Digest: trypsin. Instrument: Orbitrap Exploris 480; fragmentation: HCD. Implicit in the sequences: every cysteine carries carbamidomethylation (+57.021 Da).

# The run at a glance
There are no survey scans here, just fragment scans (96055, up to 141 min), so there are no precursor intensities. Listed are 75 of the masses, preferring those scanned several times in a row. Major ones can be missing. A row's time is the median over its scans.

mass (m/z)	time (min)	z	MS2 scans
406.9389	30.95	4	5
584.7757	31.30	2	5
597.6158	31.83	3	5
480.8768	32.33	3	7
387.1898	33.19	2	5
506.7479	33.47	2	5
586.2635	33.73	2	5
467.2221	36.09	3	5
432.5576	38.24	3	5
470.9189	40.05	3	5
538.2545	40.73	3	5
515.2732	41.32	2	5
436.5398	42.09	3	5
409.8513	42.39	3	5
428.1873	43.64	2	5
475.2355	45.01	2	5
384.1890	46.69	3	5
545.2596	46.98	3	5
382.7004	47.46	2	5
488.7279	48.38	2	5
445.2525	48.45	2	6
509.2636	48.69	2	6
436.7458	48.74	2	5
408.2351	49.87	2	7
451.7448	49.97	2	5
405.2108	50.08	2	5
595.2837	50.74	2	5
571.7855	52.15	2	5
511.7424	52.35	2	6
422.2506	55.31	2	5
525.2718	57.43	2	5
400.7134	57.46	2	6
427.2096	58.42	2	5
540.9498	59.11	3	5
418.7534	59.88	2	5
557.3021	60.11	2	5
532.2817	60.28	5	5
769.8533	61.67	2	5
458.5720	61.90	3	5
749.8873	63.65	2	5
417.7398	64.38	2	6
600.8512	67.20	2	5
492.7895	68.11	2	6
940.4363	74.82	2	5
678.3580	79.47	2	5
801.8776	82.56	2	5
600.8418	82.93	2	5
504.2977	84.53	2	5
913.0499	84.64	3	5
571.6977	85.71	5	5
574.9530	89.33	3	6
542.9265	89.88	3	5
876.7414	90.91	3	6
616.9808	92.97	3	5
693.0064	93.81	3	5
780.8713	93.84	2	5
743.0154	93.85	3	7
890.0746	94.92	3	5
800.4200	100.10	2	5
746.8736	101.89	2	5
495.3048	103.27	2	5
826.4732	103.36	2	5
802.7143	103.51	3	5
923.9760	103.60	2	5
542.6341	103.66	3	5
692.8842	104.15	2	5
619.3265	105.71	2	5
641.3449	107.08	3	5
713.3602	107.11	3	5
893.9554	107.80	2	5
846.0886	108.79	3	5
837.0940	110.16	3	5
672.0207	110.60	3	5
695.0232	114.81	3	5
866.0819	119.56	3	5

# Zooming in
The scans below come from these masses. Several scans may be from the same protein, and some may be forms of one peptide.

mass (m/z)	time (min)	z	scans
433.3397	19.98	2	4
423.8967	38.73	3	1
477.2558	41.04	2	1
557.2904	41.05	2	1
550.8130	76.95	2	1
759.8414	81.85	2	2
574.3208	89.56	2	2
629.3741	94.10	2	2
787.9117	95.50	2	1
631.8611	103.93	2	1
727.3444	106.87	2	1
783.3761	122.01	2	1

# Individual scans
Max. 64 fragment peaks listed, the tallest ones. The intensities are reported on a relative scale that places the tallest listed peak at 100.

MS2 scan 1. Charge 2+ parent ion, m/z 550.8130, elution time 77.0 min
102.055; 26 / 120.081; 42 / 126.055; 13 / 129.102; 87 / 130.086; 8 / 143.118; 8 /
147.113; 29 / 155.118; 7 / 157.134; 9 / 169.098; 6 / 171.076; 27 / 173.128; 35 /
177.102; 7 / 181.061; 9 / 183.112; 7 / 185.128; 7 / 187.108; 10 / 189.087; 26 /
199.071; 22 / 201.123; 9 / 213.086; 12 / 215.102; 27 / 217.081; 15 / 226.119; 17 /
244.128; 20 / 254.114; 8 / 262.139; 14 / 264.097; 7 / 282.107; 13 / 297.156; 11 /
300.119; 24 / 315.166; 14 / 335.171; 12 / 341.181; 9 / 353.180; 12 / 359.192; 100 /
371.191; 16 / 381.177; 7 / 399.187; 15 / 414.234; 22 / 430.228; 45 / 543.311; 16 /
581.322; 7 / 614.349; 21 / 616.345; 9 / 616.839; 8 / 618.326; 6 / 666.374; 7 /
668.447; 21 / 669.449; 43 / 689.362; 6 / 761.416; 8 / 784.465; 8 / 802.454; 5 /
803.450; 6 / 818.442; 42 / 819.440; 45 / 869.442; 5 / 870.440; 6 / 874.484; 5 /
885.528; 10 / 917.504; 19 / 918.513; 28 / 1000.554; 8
Candidate sequences: not identified
Several fragments fit a peptide of similar m/z: ESTVADKVGFALAPDK/3 at m/z 549.96, with y1 147.113, b2 217.081, y2 262.139, y3 359.192, y4 430.228, y5 543.311, y6 614.349, y7 761.416, y8 818.442, y9 917.504

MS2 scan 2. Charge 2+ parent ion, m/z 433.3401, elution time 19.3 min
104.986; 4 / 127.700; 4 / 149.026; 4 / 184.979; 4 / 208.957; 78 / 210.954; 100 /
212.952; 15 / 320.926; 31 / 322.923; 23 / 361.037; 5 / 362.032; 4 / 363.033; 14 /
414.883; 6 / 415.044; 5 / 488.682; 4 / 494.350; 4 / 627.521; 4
Candidate sequences: no reliable match

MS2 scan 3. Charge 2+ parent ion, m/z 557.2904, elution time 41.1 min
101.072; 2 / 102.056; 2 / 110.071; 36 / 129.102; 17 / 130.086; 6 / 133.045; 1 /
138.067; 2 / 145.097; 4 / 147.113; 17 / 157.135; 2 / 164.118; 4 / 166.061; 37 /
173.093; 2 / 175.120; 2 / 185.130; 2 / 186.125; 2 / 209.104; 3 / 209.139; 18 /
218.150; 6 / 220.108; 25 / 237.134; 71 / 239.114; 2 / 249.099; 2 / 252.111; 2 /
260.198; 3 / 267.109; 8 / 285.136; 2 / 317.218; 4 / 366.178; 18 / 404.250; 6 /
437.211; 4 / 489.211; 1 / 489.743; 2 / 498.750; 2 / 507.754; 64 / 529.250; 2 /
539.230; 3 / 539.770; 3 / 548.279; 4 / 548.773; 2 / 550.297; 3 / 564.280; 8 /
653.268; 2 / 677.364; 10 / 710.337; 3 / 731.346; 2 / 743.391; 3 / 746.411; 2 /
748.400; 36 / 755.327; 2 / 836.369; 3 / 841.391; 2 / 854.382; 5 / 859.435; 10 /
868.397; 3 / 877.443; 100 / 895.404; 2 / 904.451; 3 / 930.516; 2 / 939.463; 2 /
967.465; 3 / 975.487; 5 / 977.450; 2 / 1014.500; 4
Candidate sequences:
- VHEALCSGLK, probability 99%
What each peak is:
102.056 imm(E)
110.071 imm(H)
129.102 y1-H2O
130.086 y1-NH3
147.113 y1
157.135 internal-AL-CO
185.130 internal-AL
209.139 a2
237.134 b2
239.114 internal-HE-CO
249.099 internal-HE-H2O
260.198 y2
267.109 internal-HE
317.218 y3
366.178 b3
404.250 y4
437.211 b4
498.750 y9-H2O 2+
507.754 y9 2+
548.279 precursor-H2O 2+
548.773 precursor-NH3 2+
550.297 b5
564.280 y5
677.364 y6
748.400 y7
836.369 b8-H2O
854.382 b8
859.435 y8-H2O
877.443 y8
967.465 b9
1014.500 y9

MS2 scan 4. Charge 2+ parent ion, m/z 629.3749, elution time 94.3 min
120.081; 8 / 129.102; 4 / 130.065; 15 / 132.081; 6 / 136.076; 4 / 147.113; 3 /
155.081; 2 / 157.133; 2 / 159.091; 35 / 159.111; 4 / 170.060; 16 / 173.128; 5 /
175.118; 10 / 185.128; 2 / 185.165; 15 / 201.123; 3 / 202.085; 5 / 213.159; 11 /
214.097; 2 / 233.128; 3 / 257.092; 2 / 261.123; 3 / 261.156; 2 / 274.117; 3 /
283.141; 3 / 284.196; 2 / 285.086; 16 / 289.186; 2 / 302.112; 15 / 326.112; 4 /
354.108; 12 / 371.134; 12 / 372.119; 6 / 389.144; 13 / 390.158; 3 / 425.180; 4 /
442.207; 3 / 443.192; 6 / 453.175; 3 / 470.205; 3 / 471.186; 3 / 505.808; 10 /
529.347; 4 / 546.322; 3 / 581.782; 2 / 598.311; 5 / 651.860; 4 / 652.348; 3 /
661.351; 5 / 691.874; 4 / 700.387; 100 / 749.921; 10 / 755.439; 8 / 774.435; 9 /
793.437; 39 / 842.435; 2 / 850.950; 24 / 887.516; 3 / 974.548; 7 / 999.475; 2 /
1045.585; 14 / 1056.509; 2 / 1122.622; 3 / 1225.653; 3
Candidate sequences:
- VLASLLDSGIAAK, probability 90%
What each peak is:
129.102 y1-H2O
147.113 y1
185.165 a2
201.123 y2-NH3
213.159 b2
284.196 b3
289.186 y3
546.322 y6
661.351 y7
774.435 y8
887.516 y9
974.548 y10
1045.585 y11

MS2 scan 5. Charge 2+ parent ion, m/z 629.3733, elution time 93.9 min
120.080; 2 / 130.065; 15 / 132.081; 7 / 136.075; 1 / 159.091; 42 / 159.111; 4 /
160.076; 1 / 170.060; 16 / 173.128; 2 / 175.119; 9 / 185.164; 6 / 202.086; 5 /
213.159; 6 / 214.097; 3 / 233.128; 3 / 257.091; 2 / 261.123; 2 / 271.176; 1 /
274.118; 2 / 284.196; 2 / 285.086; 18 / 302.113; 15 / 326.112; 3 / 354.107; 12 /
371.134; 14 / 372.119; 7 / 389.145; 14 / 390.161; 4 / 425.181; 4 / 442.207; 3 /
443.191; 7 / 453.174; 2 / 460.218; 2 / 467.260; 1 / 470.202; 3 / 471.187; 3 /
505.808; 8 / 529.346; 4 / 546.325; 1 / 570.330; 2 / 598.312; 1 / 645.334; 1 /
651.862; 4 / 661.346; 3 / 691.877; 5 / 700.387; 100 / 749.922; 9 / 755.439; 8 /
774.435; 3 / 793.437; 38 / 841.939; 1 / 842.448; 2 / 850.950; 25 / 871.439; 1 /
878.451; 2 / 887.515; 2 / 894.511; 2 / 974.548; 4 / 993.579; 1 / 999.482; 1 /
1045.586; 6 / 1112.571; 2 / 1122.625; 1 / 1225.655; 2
The same precursor as scan 4 and at about the same time. The peaks in common include that scan's b2, b3, y6, y7, y8, y9, y10 and y11.
Candidate sequences:
- VLASLLDSGIAAK, probability 90%
What each peak is:
185.164 a2
213.159 b2
271.176 y3-H2O
284.196 b3
546.325 y6
661.346 y7
774.435 y8
887.515 y9
974.548 y10
1045.586 y11

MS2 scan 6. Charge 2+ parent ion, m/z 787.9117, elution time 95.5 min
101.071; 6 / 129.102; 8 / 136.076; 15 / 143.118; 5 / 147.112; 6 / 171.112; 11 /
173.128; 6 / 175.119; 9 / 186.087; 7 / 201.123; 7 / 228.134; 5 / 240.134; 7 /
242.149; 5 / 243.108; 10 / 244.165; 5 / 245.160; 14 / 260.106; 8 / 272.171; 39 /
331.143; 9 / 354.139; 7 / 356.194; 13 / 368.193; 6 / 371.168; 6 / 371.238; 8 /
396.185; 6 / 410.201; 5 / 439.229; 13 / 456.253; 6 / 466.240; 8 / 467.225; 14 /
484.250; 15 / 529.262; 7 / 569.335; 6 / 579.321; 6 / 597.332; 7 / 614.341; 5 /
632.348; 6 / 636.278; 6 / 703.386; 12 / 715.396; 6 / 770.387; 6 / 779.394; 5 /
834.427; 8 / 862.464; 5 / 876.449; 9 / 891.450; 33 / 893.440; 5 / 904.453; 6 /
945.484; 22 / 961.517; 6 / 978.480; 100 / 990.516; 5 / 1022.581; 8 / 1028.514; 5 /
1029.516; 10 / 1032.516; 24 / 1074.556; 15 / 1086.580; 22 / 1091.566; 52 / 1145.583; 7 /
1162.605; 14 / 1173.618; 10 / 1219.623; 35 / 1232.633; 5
Candidate sequences:
- LGGQGAISGMANFVPR, probability 99%
What each peak is:
101.071 imm(Q)
143.118 a2
171.112 b2
173.128 internal-IS-CO
175.119 y1
186.087 internal-GQ
201.123 internal-IS
228.134 b3
242.149 internal-GAI
243.108 internal-GGQ
260.106 internal-GMA
272.171 y2
356.194 b4
371.238 y3
396.185 b5-NH3
456.253 a6
466.240 b6-H2O
467.225 b6-NH3
484.250 b6
569.335 a7
579.321 b7-H2O
597.332 b7
632.348 y5
703.386 y6
779.394 precursor-NH3 2+
834.427 y7
891.450 y8
978.480 y9
1091.566 y10
1145.583 y11-NH3
1162.605 y11
1219.623 y12

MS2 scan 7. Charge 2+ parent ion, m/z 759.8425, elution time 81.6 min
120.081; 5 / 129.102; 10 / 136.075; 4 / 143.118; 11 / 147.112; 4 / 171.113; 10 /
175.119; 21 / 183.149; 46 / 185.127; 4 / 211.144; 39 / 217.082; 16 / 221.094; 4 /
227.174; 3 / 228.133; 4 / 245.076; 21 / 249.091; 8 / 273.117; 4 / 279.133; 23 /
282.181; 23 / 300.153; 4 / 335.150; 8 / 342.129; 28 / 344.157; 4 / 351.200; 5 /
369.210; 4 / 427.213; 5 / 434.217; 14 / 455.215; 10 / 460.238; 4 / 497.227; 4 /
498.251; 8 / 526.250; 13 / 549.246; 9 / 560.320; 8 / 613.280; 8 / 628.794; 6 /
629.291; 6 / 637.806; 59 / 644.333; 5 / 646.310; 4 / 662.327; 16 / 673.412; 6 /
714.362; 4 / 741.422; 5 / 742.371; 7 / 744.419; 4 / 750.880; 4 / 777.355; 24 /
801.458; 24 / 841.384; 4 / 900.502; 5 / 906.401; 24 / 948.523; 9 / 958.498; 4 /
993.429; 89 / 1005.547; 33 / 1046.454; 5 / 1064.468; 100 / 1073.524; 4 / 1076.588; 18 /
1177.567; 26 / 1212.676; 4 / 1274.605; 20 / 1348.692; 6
Candidate sequences:
- DEPLASEDLDVCR, probability 99%
What each peak is:
175.119 y1
183.149 internal-PL-CO
185.127 internal-LA
211.144 internal-PL
217.082 a2
245.076 b2
282.181 internal-PLA
335.150 y2
342.129 b3
434.217 y3
455.215 b4
526.250 b5
549.246 y4
613.280 b6
628.794 y11-H2O 2+
629.291 y11-NH3 2+
637.806 y11 2+
662.327 y5
777.355 y6
906.401 y7
993.429 y8
1046.454 y9-H2O
1064.468 y9
1274.605 y11

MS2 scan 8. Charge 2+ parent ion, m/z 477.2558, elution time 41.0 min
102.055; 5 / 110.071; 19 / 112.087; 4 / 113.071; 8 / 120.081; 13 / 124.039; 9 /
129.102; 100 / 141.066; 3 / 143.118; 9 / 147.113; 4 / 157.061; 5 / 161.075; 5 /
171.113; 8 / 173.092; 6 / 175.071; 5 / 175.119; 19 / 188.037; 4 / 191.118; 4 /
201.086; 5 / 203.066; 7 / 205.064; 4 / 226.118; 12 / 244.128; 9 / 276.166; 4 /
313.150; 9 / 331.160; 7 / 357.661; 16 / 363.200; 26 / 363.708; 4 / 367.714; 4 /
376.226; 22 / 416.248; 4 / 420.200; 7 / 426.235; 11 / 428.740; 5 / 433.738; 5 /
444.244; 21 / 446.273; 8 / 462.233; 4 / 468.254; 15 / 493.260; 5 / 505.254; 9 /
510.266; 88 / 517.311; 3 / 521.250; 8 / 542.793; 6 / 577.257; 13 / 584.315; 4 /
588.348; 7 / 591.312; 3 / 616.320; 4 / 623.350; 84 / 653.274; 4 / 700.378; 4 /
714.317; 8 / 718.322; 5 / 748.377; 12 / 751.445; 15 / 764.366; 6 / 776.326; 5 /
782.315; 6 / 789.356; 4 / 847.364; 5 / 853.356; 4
Candidate sequences:
- SDKLFSTR, probability 99%
What each peak is:
112.087 imm(R-NH3)
120.081 imm(F)
175.071 a2
175.119 y1
203.066 b2
244.128 internal-DK
276.166 y2
313.150 b3-H2O
331.160 b3
363.200 y3
367.714 y6-NH3 2+
376.226 y6 2+
416.248 a4
426.235 b4-H2O
433.738 y7 2+
444.244 b4
468.254 precursor-H2O 2+
510.266 y4
591.312 b5
623.350 y5
751.445 y6

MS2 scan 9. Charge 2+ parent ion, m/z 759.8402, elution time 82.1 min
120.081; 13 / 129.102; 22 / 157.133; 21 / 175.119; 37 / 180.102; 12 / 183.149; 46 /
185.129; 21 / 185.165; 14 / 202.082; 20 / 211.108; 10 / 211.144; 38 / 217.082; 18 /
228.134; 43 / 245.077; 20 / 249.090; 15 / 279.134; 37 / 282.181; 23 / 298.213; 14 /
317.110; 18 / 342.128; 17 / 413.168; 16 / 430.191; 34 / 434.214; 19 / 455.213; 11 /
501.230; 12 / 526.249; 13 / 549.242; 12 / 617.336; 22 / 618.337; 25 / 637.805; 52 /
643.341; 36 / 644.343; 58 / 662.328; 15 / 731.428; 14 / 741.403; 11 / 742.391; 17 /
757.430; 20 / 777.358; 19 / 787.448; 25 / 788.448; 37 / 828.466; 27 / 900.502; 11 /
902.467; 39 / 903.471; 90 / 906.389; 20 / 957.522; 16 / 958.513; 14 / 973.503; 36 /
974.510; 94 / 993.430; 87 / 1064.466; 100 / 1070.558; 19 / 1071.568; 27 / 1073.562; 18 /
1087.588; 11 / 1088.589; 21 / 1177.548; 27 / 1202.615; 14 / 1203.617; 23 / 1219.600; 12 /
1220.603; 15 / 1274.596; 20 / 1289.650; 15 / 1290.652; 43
Same precursor as scan 7 and at about the same time. Recurring here: that scan's y4, y5, y6, y7, y8, y9, y11 and y11 2+.
Candidate sequences:
- DEPLASEDLDVCR, probability 99%
What each peak is:
175.119 y1
217.082 a2
245.077 b2
282.181 internal-PLA
342.128 b3
434.214 y3
455.213 b4
526.249 b5
549.242 y4
637.805 y11 2+
662.328 y5
777.358 y6
906.389 y7
993.430 y8
1064.466 y9
1177.548 y10
1274.596 y11

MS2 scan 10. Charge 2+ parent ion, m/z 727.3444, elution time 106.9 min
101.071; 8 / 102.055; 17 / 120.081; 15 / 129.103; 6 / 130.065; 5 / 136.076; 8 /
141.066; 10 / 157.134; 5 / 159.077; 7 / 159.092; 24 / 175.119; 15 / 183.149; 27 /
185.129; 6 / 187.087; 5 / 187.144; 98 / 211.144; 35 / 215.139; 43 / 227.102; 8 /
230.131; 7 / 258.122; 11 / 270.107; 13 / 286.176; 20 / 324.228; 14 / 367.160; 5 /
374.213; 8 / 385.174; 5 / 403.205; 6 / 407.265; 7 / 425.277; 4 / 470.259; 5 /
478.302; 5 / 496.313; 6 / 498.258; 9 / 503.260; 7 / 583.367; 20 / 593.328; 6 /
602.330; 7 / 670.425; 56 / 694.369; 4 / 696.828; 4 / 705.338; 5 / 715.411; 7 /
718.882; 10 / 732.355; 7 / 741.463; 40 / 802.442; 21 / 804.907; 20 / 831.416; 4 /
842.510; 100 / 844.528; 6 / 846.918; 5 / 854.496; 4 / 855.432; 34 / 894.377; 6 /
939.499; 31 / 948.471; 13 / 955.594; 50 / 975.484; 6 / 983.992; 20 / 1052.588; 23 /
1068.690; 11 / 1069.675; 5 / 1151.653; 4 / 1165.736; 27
Candidate sequences: unidentified
Several fragments fit a peptide of similar m/z: TIAWTGDGNNVLHSLVEGAAR/3 at m/z 727.70, with y1 175.119, b2 215.139, b3 286.176, y4 374.213, y5 503.260, y6 602.330, y7 715.411, y8 802.442, y9 939.499, y10 1052.588, y11 1151.653

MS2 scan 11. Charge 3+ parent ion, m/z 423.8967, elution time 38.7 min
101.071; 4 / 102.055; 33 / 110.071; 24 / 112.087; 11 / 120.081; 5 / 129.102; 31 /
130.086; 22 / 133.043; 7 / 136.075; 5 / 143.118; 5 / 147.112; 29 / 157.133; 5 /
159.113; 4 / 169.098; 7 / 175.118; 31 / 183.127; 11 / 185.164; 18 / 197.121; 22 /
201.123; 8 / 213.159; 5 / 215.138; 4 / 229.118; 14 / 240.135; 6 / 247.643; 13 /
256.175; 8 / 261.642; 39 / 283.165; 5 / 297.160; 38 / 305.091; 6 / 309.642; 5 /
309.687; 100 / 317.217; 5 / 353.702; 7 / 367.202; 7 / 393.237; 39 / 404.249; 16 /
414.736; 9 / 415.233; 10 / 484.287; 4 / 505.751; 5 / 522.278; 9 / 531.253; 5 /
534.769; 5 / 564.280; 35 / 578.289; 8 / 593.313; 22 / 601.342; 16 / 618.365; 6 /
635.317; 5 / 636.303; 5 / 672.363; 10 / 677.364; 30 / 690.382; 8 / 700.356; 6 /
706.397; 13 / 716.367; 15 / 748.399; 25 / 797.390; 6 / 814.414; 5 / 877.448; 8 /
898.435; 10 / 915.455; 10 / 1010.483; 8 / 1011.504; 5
Against scan 3, the neutral mass is about 156.10 Da heavier. Recurring here: scan 3's y1, y3, y4, y5, y6, y7 and y8. Moved by the same mass: that scan's b2 to 393.237 (b3 here), b3 to 522.278 (b4 here), b4 to 593.313 (b5 here), b5 to 706.397 (b6 here), b8 to 1010.483 (b9 here).
Candidate sequences:
- RVHEALCSGLK, probability 99%
What each peak is:
102.055 imm(E)
110.071 imm(H)
112.087 imm(R-NH3)
120.081 b2-NH3 2+
129.102 y1-H2O
130.086 y1-NH3
133.043 imm(C(cam))
147.112 y1
159.113 y3 2+
197.121 b3 2+
256.175 b2
261.642 b4 2+
297.160 b5 2+
305.091 internal-CSG
317.217 y3
353.702 b6 2+
393.237 b3
404.249 y4
522.278 b4
564.280 y5
593.313 b5
677.364 y6
706.397 b6
748.399 y7
877.448 y8
1010.483 b9

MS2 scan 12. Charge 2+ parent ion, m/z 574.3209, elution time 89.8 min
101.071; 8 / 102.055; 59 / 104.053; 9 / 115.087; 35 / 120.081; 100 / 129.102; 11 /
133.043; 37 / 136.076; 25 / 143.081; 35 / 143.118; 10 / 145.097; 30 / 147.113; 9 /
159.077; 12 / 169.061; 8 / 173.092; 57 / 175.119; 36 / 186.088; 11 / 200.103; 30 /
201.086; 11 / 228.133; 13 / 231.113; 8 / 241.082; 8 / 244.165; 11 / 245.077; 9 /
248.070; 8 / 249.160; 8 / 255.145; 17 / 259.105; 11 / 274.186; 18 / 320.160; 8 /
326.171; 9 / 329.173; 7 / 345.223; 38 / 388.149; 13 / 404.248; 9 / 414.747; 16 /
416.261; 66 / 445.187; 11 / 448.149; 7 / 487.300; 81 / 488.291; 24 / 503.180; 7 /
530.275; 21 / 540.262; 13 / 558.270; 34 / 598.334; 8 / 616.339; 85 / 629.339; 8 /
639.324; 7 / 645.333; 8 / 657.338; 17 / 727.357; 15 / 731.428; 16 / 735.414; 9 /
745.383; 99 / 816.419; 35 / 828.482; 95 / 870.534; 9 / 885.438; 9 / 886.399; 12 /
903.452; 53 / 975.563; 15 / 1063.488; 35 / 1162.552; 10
Candidate sequences:
- TAFPDIVTGVK, probability 99%
What each peak is:
120.081 imm(F)
129.102 y1-H2O
145.097 a2
147.113 y1
173.092 b2
320.160 b3
326.171 internal-PDI
404.248 y4
414.747 y8 2+
731.428 y7
828.482 y8
975.563 y9
Further peaks fit a co-eluting peptide: AAGMGGIVCSAEEAAAVR/3 at m/z 573.94, with b2 143.081, y1 175.119, b3 200.103, y2 274.186, y3 345.223, y4 416.261, b6 445.187, y5 487.300, b7 558.270, y6 616.339, b8 657.338, y7 745.383, y8 816.419, y9 903.452, y10 1063.488, y11 1162.552

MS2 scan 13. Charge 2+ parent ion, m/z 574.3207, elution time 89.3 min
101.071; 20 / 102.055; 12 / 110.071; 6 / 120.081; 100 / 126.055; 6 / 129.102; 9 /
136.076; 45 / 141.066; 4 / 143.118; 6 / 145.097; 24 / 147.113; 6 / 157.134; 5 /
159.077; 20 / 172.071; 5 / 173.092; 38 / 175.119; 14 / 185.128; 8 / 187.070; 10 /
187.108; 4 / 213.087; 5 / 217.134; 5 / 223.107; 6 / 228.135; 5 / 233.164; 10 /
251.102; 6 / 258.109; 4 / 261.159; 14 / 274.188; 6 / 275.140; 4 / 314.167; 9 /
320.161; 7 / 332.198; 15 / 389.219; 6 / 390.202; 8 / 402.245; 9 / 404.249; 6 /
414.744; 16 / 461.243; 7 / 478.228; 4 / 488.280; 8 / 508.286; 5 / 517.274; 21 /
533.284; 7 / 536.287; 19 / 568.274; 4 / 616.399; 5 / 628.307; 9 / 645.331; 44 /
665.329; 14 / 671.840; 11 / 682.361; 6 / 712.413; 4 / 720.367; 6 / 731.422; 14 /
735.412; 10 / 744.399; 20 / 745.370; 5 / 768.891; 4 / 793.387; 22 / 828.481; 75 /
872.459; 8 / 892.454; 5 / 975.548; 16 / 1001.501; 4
The same precursor as scan 12 and at about the same time. The peaks in common include that scan's b2, b3, y1, y4, y7, y8, y8 2+ and y9.
Candidate sequences:
- TAFPDIVTGVK, probability 99%
What each peak is:
120.081 imm(F)
129.102 y1-H2O
141.066 internal-TG-H2O
145.097 a2
147.113 y1
159.077 internal-TG
173.092 b2
213.087 internal-PD
320.161 b3
404.249 y4
414.744 y8 2+
488.280 y9 2+
616.399 y6
645.331 b6
731.422 y7
744.399 b7
828.481 y8
975.548 y9
Further peaks fit a co-eluting peptide: DAPPPPFEQVQDQVR/3 at m/z 574.95, with y1 175.119, b2 187.070, y2 274.188, y3 402.245, b5 478.228, y4 517.274, y7 872.459, y8 1001.501

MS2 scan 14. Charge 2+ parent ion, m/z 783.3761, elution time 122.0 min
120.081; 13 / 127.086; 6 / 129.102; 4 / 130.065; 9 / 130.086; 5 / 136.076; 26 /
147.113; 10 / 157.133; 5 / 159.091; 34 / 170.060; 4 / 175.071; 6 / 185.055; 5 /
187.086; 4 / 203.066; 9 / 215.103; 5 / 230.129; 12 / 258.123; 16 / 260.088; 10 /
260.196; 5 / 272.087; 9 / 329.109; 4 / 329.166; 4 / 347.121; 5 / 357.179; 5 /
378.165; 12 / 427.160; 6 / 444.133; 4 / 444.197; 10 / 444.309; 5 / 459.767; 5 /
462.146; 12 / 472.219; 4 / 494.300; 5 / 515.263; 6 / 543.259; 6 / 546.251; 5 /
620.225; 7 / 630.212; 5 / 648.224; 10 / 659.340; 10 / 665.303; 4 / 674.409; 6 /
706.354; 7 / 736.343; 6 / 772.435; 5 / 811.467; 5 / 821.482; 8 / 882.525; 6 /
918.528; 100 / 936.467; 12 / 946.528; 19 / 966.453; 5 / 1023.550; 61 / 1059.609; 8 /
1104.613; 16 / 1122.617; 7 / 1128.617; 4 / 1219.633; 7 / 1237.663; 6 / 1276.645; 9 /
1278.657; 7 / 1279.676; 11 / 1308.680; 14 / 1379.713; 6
Candidate sequences:
- DSSGDWPFTEALLK, probability 99%
What each peak is:
120.081 imm(F)
129.102 y1-H2O
130.086 y1-NH3
147.113 y1
159.091 imm(W)
175.071 a2
185.055 b2-H2O
203.066 b2
260.088 internal-SGD
260.196 y2
272.087 b3-H2O
329.109 b4-H2O
347.121 b4
378.165 internal-FTE
444.133 b5-H2O
459.767 y8 2+
462.146 b5
546.251 internal-PFTEA
630.212 b6-H2O
648.224 b6
659.340 internal-PFTEAL
674.409 y6
821.482 y7
918.528 y8
1104.613 y9
1219.633 y10
1276.645 y11
Further peaks fit a co-eluting peptide: WAADVPDGFIFSLK/2 at m/z 783.41, with b2 258.123, y4 494.300, b5 543.259, y7 811.467, y9 1023.550, y10 1122.617, y12 1308.680, y13 1379.713

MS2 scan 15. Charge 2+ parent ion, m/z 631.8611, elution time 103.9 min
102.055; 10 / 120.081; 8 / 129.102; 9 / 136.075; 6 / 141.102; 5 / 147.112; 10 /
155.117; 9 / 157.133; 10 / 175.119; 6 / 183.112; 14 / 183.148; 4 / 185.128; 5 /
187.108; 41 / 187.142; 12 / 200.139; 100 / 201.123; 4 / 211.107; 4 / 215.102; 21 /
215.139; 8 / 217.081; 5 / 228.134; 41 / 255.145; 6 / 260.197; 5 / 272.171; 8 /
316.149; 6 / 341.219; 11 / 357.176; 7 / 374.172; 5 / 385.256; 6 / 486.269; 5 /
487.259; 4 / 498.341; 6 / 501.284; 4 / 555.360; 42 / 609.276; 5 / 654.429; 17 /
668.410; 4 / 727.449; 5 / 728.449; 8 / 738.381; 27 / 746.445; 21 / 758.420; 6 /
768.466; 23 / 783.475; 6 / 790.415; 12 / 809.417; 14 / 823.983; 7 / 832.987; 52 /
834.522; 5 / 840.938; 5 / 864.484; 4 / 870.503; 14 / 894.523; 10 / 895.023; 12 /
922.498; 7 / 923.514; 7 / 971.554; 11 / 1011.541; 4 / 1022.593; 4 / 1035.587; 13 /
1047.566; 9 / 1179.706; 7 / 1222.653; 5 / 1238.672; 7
Candidate sequences:
- NILLAPPSYFK, probability 99%
What each peak is:
120.081 imm(F)
129.102 y1-H2O
136.075 imm(Y)
147.112 y1
200.139 a2
211.107 b2-NH3
228.134 b2
341.219 b3
738.381 y6
809.417 y7
922.498 y8
1035.587 y9
Further peaks fit a co-eluting peptide: NLETVRPIVSEVGLLPR/3 at m/z 631.37, with y1 175.119, y2 272.171, b3 357.176, y3 385.256, y4 498.341, y5 555.360, y6 654.429, y7 783.475, y8 870.503, b9 1022.593, y11 1179.706, b11 1238.672

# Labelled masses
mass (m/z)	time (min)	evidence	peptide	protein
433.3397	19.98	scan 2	not assigned	-
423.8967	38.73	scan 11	RVHEALCSGLK	Uncharacterized protein (A0A1B1CGG5)
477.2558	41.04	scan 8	SDKLFSTR	Uncharacterized protein (A0A1B1CGG5)
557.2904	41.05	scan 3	VHEALCSGLK	Uncharacterized protein (A0A1B1CGG5)
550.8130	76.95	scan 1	not assigned	-
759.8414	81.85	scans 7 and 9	DEPLASEDLDVCR	Uncharacterized protein (A0A1B1CGG5)
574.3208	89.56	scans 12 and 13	TAFPDIVTGVK	Dihydrodipicolinate synthase (Q1M599)
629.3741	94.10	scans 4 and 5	VLASLLDSGIAAK	Dihydrodipicolinate synthase (Q1M599)
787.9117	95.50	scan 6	LGGQGAISGMANFVPR	Dihydrodipicolinate synthase (Q1M599)
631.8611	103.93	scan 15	NILLAPPSYFK	Dihydrodipicolinate synthase (Q1M599)
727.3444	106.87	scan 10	not assigned	-
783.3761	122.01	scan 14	DSSGDWPFTEALLK	Dihydrodipicolinate synthase (Q1M599)

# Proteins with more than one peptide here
- Scans 3, 7, 8, 9 and 11: 4 peptides of Uncharacterized protein (BA011_10690, A0A1B1CGG5, Rhizobium leguminosarum). These scans cover residues 2-33 of its 71 residues.
- Scans 4, 5, 6, 12, 13, 14 and 15: 5 peptides of Dihydrodipicolinate synthase (pRL120004, Q1M599, Rhizobium johnstonii). These scans cover residues 61-73, 101-111, 159-183 and 204-219 of its 294 residues.